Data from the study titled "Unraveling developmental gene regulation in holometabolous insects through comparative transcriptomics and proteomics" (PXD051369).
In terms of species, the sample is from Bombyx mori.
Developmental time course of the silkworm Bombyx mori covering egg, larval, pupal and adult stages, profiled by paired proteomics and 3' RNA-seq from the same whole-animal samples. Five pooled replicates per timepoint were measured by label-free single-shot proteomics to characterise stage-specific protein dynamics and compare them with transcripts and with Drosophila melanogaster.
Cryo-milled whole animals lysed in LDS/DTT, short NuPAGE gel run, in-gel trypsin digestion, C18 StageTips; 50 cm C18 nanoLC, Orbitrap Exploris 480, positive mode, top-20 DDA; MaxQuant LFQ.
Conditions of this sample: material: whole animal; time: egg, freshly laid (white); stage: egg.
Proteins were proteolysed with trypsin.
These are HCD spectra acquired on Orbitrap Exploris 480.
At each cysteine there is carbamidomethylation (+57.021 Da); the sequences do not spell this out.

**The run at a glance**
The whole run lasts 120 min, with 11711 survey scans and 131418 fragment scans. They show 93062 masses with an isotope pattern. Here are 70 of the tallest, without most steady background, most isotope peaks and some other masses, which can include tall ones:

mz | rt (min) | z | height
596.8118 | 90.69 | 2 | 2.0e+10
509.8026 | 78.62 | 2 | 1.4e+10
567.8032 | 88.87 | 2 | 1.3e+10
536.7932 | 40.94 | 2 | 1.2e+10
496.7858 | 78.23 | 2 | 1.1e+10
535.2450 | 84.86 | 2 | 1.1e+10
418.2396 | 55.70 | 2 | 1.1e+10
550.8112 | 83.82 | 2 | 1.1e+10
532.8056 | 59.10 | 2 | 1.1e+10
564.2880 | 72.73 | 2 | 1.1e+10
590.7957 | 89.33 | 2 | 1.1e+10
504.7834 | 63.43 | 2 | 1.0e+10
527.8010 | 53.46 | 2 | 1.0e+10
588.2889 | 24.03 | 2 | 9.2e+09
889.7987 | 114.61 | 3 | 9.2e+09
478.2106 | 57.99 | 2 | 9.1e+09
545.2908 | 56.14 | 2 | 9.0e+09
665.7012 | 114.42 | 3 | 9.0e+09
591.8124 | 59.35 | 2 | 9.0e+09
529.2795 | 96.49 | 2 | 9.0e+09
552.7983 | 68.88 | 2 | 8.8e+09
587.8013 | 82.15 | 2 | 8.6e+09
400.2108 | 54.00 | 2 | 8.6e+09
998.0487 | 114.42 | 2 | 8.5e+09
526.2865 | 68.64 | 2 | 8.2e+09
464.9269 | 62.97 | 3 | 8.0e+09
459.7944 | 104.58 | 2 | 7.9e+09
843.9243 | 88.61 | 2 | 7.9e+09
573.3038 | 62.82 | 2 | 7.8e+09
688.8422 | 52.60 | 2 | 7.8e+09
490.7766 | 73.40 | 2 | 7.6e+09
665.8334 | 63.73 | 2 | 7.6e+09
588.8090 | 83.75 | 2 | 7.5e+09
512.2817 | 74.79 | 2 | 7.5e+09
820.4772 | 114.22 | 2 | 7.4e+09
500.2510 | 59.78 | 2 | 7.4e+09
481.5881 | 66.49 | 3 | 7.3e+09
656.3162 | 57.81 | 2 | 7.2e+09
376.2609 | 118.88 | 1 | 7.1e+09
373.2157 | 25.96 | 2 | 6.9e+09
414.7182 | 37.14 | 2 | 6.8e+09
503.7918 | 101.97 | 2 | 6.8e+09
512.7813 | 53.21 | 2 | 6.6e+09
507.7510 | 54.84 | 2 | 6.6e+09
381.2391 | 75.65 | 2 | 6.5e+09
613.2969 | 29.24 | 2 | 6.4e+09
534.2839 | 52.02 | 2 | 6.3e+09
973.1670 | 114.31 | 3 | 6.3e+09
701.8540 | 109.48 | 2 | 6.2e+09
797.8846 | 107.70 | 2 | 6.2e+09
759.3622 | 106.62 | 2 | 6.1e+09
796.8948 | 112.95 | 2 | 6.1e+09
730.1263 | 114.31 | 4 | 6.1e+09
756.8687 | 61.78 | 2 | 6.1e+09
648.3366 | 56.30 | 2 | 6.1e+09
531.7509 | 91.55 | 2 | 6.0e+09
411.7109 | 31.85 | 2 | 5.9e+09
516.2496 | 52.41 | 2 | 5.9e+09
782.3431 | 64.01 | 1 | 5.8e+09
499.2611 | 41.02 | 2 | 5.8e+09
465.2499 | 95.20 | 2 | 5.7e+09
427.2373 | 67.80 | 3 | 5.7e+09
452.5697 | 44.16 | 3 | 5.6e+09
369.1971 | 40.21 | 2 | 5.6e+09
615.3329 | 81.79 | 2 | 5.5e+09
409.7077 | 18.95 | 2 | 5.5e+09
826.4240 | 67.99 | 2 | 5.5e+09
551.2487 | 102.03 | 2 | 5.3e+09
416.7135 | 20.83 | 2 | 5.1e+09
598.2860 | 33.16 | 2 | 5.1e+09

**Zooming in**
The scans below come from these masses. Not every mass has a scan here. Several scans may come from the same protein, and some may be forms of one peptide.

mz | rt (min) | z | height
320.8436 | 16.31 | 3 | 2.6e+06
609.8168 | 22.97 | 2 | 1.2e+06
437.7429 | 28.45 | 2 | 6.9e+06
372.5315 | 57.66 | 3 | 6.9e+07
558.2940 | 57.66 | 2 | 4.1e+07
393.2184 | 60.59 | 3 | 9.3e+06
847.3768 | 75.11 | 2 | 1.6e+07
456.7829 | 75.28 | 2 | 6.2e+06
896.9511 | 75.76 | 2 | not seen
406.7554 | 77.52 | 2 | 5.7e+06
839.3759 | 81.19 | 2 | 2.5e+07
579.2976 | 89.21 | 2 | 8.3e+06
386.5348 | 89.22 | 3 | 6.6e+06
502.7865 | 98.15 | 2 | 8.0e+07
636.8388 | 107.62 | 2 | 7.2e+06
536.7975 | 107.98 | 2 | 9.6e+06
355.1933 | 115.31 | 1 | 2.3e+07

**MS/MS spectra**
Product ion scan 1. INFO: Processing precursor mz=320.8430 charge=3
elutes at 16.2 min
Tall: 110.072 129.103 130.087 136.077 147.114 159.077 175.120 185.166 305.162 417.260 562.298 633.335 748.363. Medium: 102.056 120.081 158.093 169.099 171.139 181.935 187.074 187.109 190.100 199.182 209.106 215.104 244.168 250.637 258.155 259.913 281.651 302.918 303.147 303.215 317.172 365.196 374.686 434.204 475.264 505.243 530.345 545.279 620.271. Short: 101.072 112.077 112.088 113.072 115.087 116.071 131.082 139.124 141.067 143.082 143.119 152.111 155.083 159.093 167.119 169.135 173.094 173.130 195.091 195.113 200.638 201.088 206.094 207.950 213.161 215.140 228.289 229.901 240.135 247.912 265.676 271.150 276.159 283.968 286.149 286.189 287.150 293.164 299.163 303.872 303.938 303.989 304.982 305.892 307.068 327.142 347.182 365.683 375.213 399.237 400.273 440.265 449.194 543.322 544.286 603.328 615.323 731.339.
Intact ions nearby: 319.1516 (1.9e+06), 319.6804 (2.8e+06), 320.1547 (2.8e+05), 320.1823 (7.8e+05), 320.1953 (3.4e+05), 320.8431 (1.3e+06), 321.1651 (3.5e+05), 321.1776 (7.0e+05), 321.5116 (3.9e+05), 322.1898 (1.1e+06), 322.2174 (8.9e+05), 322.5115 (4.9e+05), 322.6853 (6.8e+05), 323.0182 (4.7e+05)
Explained peaks: -
Possible sequences: unassigned

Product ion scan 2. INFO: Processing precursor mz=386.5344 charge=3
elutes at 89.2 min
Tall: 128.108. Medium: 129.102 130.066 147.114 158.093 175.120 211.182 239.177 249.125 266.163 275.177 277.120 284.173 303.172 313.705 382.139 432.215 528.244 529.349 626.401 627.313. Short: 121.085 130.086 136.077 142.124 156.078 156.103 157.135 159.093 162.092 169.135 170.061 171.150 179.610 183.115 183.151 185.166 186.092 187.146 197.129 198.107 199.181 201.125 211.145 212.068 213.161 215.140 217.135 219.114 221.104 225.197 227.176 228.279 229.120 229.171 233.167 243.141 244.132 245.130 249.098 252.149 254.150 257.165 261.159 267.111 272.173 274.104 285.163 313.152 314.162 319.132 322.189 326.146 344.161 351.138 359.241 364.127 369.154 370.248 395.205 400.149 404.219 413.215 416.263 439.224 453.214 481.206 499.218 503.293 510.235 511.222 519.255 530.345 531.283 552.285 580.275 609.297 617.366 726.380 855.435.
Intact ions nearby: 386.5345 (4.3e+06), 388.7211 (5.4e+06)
Explained peaks:
128.108 a1
129.102 y1-H2O
130.086 y1-NH3
147.114 y1
156.103 b1
198.107 y3-H2O^2+
201.125 internal-EV-CO
229.120 internal-EV
249.098 internal-EH-H2O
249.125 internal-FE-CO
266.163 y2-H2O
267.111 internal-EH
275.177 a2
277.120 internal-FE
284.173 y2
285.163 b2-H2O
303.172 b2
314.162 y5^2+
364.127 internal-DEH-H2O
382.139 internal-DEH
395.205 y3-H2O
404.219 a3
413.215 y3
432.215 b3
481.206 internal-VDEH
503.293 a4
510.235 y4-H2O
511.222 y4-NH3
528.244 y4
531.283 b4
609.297 y5-H2O
627.313 y5
726.380 y6
Possible sequences:
- [+42.0106]-LFEVVDEHK: highly likely, 90%

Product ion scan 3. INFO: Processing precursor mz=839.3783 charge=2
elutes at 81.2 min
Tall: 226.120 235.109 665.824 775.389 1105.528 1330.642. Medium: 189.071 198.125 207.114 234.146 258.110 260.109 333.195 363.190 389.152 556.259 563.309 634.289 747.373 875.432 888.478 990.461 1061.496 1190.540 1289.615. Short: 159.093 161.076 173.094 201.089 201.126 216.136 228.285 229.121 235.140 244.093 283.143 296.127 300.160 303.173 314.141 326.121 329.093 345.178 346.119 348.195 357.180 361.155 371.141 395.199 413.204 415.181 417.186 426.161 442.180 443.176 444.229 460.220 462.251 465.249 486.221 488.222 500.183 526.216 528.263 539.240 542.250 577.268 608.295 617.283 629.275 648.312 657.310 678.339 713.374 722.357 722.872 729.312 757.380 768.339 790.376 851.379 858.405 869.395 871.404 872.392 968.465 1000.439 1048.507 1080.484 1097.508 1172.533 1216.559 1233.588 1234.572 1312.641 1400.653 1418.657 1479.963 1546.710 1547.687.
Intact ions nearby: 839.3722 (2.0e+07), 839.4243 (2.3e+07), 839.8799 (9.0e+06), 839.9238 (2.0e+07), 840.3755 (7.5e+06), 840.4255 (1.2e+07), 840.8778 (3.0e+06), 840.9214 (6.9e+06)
Explained peaks:
159.093 W immonium
161.076 a2
189.071 b2
258.110 internal-GAE
260.109 b3
300.160 internal-AEV
333.195 y2
357.180 internal-DQL
361.155 a4
371.141 b4-H2O
389.152 b4
444.229 y3-H2O
488.222 b5
577.268 y4
634.289 y5
747.373 y6
858.405 y7-NH3
875.432 y7
990.461 y8
1061.496 y9
1172.533 y10-H2O
1190.540 y10
1289.615 y11
1400.653 y12-H2O
1418.657 y12
1546.710 y14
Possible sequences:
- MGAEVEADQLGDEWK: almost certain, 99%
Likely interfering peptide: YALPQGCLPDTVESK, 2+, precursor 839.42. Ions: y2 234.146, b2 235.109, b3 348.195, y3 363.190, y5 563.309, y6 678.339, y7 775.389, y8 888.478, y9 1048.507, y10 1105.528, y11 1233.588, y12 1330.642

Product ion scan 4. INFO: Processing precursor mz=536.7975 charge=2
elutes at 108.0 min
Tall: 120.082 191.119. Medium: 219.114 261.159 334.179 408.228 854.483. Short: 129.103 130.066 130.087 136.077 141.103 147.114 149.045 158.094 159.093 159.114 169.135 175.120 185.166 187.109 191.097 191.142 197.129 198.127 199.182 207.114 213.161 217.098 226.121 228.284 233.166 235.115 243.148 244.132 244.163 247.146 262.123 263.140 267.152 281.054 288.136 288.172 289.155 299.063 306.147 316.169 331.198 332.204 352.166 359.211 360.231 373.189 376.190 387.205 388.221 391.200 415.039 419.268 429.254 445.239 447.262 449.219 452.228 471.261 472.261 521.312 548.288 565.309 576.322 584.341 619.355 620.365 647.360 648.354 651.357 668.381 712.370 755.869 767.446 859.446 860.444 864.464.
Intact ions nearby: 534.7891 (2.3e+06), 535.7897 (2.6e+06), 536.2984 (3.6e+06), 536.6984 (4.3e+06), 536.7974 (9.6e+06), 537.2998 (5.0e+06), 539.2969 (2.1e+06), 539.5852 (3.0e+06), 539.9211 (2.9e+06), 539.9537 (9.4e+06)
Explained peaks:
120.082 F immonium
129.103 y1-H2O
130.087 y1-NH3
147.114 y1
159.114 internal-SV-CO
187.109 internal-SV
191.119 a2
219.114 b2
243.148 y2-H2O
244.132 y2-NH3
247.146 internal-VF
261.159 y2
288.136 b3-H2O
306.147 b3
316.169 internal-FSV-H2O
334.179 internal-FSV
360.231 internal-VFL
387.205 b4-H2O
391.200 y3-NH3
408.228 y3
447.262 internal-SVFL
521.312 y4
647.360 b6-H2O
651.357 y5-NH3
668.381 y5
767.446 y6
854.483 y7
Possible sequences:
- AFSVFLFNK: almost certain, 99%

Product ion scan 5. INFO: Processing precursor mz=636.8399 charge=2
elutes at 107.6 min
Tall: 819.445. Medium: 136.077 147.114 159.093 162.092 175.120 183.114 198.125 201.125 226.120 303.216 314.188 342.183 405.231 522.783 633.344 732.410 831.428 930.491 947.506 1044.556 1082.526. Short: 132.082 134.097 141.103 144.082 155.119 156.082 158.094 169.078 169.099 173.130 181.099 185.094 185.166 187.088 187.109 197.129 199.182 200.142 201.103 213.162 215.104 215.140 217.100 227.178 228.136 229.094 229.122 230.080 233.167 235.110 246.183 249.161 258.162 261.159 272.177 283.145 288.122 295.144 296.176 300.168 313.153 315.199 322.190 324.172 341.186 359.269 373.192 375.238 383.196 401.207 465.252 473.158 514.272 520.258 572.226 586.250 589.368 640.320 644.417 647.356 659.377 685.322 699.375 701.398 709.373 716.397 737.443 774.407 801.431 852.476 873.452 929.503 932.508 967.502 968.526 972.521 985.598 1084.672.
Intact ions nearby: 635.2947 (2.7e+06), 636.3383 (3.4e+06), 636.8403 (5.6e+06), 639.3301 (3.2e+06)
Explained peaks:
158.094 y1-NH3
175.120 y1
201.125 a2
229.122 b2
295.144 internal-PQS-H2O
313.153 internal-PQS
405.231 y3
465.252 y8-H2O^2+
514.272 y9-NH3^2+
520.258 y4
522.783 y9^2+
633.344 y5
732.410 y6
801.431 y7-H2O
819.445 y7
947.506 y8
1044.556 y9
Possible sequences:
- LDPQSVLDMVR: almost certain, 99%

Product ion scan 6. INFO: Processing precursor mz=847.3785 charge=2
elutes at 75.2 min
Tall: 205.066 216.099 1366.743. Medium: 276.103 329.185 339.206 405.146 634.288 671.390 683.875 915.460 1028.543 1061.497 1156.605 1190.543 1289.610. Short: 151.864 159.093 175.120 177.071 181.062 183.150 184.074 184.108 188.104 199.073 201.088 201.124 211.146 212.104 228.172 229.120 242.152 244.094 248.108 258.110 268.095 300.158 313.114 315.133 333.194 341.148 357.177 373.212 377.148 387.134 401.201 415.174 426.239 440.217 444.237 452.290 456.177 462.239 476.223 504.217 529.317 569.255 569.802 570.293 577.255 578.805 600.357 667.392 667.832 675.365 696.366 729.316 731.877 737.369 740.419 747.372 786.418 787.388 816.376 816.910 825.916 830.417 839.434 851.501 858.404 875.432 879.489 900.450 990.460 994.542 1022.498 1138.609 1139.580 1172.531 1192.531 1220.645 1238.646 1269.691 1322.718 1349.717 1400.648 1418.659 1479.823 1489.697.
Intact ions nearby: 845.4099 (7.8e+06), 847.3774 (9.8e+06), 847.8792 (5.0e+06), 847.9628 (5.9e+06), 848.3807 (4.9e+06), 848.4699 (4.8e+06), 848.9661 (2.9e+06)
Compared with scan 3, the neutral mass is about 16.00 Da heavier. Shared peaks include scan 3's y5, y6, y7, y8, y9, y10, y11 and y12. Shifted by that mass: scan 3's b2 to 205.066, b3 to 276.103, b4 to 405.146, b5 to 504.217.
Explained peaks:
159.093 W immonium
177.071 a2
205.066 b2
212.104 b3-CH4SO
248.108 a3
258.110 internal-GAE
276.103 b3
300.158 internal-AEV
315.133 internal-ADQ
333.194 y2
341.148 b4-CH4SO
357.177 internal-DQL
387.134 b4-H2O
405.146 b4
440.217 b5-CH4SO
462.239 y3
476.223 a5
504.217 b5
634.288 y5
747.372 y6
858.404 y7-NH3
875.432 y7
990.460 y8
1061.497 y9
1172.531 y10-H2O
1190.543 y10
1289.610 y11
1400.648 y12-H2O
1418.659 y12
1489.697 y13
Possible sequences:
- M[+15.9949]GAEVEADQLGDEWK: almost certain, 99%
Likely interfering peptide: SQLPLQIEDAARPEK, 2+, precursor 847.96. Ions: b2 216.099, b3 329.185, y3 373.212, b4 426.239, y4 529.317, y6 671.390, y7 786.418, y8 915.460, y9 1028.543, y10 1156.605, y11 1269.691, b12 1322.718, y12 1366.743, y13 1479.823

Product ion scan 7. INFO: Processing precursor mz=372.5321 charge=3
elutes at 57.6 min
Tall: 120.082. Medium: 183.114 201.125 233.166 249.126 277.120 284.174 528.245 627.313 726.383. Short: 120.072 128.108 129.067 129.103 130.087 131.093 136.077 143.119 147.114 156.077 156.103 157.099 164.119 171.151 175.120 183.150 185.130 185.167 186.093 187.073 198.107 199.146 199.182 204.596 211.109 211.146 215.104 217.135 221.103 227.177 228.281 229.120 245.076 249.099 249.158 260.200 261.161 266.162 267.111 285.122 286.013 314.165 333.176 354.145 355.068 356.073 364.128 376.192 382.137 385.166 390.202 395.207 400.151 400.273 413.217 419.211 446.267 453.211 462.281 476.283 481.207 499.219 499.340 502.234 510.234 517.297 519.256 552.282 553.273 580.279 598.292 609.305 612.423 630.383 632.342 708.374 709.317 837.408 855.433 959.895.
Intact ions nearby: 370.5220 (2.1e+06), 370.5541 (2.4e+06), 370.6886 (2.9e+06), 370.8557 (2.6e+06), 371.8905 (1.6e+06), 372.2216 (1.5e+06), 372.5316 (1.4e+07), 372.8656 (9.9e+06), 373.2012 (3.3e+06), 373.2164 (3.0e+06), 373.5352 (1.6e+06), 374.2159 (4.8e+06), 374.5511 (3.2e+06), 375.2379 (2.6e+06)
Compared with scan 2, this peptide measures about 42.01 Da lighter. The peaks in common include scan 2's y1, y2, y3, y4, y5 and y6. Moved by the same mass: scan 2's b2 to 261.161, b3 to 390.202.
Explained peaks:
120.082 F immonium
129.103 y1-H2O
130.087 y1-NH3
147.114 y1
171.151 internal-VV-CO
198.107 y3-H2O^2+
199.146 internal-VV
201.125 internal-EV-CO
211.109 internal-EV-H2O
215.104 internal-VD
229.120 internal-EV
233.166 a2
245.076 internal-DE
249.099 internal-EH-H2O
249.126 internal-FE-CO
261.161 b2
266.162 y2-H2O
267.111 internal-EH
277.120 internal-FE
284.174 y2
364.128 internal-DEH-H2O
376.192 internal-FEV
382.137 internal-DEH
390.202 b3
395.207 y3-H2O
413.217 y3
419.211 y7-H2O^2+
481.207 internal-VDEH
510.234 y4-H2O
528.245 y4
609.305 y5-H2O
627.313 y5
708.374 y6-H2O
726.383 y6
837.408 y7-H2O
855.433 y7
Possible sequences:
- LFEVVDEHK: almost certain, 99%

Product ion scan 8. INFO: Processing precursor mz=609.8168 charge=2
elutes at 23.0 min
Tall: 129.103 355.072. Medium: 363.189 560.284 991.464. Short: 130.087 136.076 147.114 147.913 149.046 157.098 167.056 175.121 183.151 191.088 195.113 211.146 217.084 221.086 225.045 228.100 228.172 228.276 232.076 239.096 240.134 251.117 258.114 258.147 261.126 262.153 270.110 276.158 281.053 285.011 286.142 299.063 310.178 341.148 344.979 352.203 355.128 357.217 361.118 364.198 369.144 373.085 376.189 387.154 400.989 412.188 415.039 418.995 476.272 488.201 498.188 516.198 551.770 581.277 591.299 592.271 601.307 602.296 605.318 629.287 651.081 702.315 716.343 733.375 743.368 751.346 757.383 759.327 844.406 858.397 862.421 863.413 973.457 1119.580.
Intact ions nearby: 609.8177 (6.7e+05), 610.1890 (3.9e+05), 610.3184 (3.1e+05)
Explained peaks:
129.103 y1-H2O
130.087 y1-NH3
147.114 y1
211.146 b2-NH3
228.172 b2
258.147 y2-H2O
276.158 y2
357.217 b3
363.189 y3
369.144 internal-EEQ-H2O
387.154 internal-EEQ
476.272 y4
516.198 internal-EEQE
551.770 y9-NH3^2+
560.284 y9^2+
601.307 parent-NH3^2+
605.318 y5
716.343 y6-NH3
733.375 y6
743.368 b6
844.406 y7-H2O
862.421 y7
973.457 y8-H2O
991.464 y8
Possible sequences:
- VKEEQEISEK: almost certain, 99%

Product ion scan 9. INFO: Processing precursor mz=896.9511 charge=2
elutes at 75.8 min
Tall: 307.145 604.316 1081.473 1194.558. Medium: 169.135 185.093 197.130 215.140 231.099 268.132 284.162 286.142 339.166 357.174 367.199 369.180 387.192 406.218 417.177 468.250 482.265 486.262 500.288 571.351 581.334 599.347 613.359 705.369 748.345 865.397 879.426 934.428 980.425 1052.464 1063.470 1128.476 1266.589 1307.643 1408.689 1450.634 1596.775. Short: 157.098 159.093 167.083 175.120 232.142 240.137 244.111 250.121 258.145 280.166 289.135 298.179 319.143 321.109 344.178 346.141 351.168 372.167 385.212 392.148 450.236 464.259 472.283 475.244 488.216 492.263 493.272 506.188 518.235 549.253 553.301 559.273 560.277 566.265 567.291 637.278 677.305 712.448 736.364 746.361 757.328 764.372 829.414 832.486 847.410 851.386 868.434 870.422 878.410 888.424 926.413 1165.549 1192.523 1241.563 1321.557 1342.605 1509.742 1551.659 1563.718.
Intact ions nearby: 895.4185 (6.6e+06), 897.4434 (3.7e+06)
Explained peaks:
157.098 internal-PS-CO
167.083 internal-PS-H2O
169.135 a2
185.093 internal-PS
197.130 b2
215.140 internal-TI
268.132 internal-PST-H2O
280.166 internal-PTV-H2O
284.162 b3
286.142 internal-PST
289.135 y2-H2O
298.179 internal-PTV
307.145 y2
367.199 b4-H2O
385.212 b4
387.192 internal-PSTT
406.218 y3
468.250 b5-H2O
486.262 b5
571.351 a6
581.334 b6-H2O
599.347 b6
604.316 y5
613.359 internal-PSTTII
705.369 y6
746.361 y13-H2O^2+
847.410 y15^2+
865.397 y7
980.425 y8
1063.470 y9-H2O
1081.473 y9
1194.558 y10
1307.643 y11
1408.689 y12
1509.742 y13
1596.775 y14
Possible sequences:
- VPSTTIITDCTPTVCK: more likely than not, 75%
- something else: less likely, 25%

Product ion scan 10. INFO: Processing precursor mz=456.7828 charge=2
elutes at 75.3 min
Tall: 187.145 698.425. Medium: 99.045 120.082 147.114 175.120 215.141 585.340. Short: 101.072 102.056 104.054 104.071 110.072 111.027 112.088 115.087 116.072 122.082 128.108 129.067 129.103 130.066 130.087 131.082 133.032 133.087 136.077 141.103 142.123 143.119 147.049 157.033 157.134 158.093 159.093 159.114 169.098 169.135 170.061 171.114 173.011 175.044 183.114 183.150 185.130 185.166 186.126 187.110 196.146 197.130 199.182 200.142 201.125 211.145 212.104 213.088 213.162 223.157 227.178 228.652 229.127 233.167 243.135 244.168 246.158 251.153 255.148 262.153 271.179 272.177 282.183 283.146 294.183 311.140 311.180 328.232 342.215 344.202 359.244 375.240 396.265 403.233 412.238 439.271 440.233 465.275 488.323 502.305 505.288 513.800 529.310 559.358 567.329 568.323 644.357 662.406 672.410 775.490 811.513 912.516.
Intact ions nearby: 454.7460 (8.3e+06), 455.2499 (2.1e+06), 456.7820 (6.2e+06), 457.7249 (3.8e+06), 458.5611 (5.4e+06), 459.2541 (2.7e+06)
Explained peaks:
102.056 E immonium
112.088 R-NH3 immonium
157.134 internal-LA-CO
158.093 y1-NH3
175.120 y1
183.150 internal-PL-CO
185.130 internal-LA
187.145 a2
197.130 b2-H2O
199.182 internal-LL-CO
211.145 internal-PL
215.141 b2
227.178 internal-LL
228.652 y4^2+
243.135 internal-LE
246.158 y2
282.183 internal-PLA
342.215 y3-NH3
359.244 y3
439.271 y4-NH3
567.329 y5-H2O
585.340 y5
698.425 y6
811.513 y7
Possible sequences:
- TLLEPLAR: almost certain, 99%

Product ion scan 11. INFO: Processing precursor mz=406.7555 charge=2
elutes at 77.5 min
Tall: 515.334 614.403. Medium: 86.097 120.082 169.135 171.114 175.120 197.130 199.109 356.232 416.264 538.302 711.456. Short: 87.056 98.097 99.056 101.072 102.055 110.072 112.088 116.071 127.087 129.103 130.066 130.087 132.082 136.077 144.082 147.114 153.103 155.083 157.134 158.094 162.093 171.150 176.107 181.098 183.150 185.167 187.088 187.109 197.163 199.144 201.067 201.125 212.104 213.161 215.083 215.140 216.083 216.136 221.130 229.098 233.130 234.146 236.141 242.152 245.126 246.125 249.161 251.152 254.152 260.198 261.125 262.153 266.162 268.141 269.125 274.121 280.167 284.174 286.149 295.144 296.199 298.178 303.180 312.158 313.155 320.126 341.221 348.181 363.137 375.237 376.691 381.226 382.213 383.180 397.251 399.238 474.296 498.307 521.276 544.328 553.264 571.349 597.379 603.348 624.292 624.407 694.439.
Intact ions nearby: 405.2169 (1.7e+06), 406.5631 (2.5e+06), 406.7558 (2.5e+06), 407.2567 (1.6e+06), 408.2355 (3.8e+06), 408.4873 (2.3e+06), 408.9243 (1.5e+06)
Explained peaks:
86.097 L/I immonium
101.072 Q immonium
112.088 R-NH3 immonium
158.094 y1-NH3
169.135 internal-PV-CO
171.114 a2
171.150 internal-VV-CO
175.120 y1
181.098 b2-H2O
185.167 internal-VL-CO
197.130 internal-PV
199.109 b2
199.144 internal-VV
213.161 internal-VL
242.152 internal-LQ
280.167 b3-H2O
296.199 internal-PVV
298.178 b3
303.180 y2
341.221 internal-VLQ
356.232 y6^2+
397.251 b4
399.238 y3-NH3
416.264 y3
498.307 y4-NH3
515.334 y4
597.379 y5-NH3
614.403 y5
711.456 y6
Possible sequences:
- TPVVLQR: almost certain, 99%

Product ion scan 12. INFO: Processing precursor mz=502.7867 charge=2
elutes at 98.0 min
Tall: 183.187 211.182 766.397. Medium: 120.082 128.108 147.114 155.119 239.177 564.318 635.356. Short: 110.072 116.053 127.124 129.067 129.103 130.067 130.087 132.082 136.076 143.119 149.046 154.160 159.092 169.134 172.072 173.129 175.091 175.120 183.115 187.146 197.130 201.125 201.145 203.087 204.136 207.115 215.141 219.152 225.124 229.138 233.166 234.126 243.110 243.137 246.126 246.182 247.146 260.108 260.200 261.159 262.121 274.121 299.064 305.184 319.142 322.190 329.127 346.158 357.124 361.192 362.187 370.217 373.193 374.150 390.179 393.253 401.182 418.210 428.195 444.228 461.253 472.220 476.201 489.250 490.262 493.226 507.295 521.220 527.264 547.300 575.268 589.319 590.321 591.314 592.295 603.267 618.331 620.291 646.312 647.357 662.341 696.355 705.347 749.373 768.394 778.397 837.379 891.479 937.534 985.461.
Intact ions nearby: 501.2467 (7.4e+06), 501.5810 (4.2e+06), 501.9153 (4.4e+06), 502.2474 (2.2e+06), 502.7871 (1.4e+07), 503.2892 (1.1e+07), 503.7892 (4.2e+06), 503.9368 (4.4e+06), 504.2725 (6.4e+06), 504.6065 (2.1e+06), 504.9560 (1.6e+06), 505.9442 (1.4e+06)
Explained peaks: -
Possible sequences: unknown

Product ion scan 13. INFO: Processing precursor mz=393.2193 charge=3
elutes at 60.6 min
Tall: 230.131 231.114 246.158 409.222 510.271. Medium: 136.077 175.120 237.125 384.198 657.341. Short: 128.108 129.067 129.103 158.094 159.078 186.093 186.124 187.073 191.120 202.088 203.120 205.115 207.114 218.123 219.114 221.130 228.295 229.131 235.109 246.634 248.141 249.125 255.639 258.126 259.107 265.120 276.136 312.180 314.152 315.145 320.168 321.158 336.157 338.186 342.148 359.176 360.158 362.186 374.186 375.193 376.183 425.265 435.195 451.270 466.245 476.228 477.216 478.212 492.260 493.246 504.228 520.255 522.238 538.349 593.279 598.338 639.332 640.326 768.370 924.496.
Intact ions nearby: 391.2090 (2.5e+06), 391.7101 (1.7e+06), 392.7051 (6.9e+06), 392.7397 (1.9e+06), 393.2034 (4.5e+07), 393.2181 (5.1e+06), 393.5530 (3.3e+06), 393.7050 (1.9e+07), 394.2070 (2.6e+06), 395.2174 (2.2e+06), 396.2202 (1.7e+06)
Explained peaks:
129.103 a2
158.094 y1-NH3
175.120 y1
312.180 y2
425.265 y3
538.349 y4
924.496 y8
Possible sequences:
- VGPDGDVLLHR: highly likely, 90%

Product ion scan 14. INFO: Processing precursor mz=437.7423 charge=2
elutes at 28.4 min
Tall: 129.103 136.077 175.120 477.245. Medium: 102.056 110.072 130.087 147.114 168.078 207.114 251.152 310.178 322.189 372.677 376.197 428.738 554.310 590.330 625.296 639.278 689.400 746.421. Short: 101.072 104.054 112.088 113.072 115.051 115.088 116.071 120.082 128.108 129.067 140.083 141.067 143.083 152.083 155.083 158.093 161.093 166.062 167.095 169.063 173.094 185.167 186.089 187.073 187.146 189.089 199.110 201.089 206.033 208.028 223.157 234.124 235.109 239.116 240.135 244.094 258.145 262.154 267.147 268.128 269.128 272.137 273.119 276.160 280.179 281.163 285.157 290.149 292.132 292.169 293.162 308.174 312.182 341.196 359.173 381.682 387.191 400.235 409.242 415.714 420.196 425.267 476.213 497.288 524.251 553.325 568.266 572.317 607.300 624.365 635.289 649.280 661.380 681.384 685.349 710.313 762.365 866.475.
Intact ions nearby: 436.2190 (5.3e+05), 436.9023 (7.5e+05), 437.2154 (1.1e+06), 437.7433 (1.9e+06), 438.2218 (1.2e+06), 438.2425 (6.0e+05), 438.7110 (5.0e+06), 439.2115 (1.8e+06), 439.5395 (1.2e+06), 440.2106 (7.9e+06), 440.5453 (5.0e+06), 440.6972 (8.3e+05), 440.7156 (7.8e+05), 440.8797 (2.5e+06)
Explained peaks:
101.072 a1
112.088 R-NH3 immonium
158.093 a2
168.078 b2-H2O
169.063 b2-NH3
175.120 y1
186.089 b2
262.154 y2
267.147 b3-H2O
268.128 b3-NH3
285.157 b3
359.173 y3-NH3
376.197 y3
428.738 parent-H2O^2+
477.245 y4
572.317 y5-H2O
590.330 y5
689.400 y6
746.421 y7
Possible sequences:
- QGVLTNSR: almost certain, 99%

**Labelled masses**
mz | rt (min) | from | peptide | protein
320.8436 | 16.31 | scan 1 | not assigned | -
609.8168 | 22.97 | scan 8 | VKEEQEISEK | J domain-containing protein (A0A8R2M1M0)
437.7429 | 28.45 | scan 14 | QGVLTNSR | RpS6
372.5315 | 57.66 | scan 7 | LFEVVDEHK | RpS6
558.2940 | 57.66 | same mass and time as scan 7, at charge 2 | LFEVVDEHK | RpS6
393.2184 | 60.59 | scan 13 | VGPDGDVLLHR | isopentenyl-diphosphate Delta-isomerase (A0A8R1XCJ8)
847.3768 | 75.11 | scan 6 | M[+15.9949]GAEVEADQLGDEWK | RpS6
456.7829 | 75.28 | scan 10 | TLLEPLAR | J domain-containing protein (A0A8R2M1M0)
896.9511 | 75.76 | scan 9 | VPSTTIITDCTPTVCK (uncertain) | -
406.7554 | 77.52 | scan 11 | TPVVLQR | RpS6
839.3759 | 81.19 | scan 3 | MGAEVEADQLGDEWK | RpS6
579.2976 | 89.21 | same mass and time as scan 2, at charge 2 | [+42.0106]-LFEVVDEHK | RpS6
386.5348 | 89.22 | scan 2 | [+42.0106]-LFEVVDEHK | RpS6
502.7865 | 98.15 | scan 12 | not assigned | -
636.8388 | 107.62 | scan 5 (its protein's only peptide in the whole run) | LDPQSVLDMVR | Band 7 domain-containing protein (A0A8R2DN19) (rests on one peptide)
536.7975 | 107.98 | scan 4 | AFSVFLFNK | isopentenyl-diphosphate Delta-isomerase (A0A8R1XCJ8)
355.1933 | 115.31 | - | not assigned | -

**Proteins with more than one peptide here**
- Scans 2, 3, 6, 7, 11 and 14: 4 peptides of 40S ribosomal protein S6 (RpS6, Q5UAN8). These scans cover residues 15-23, 32-46, 65-72 and 185-191 of its 253 residues.
- Scans 4 and 13: 2 peptides of isopentenyl-diphosphate Delta-isomerase (693105, A0A8R1XCJ8). These scans cover residues 70-89 of its 251 residues.
- Scans 8 and 10: 2 peptides of J domain-containing protein (A0A8R2M1M0). These scans cover residues 92-101 and 112-119 of its 219 residues.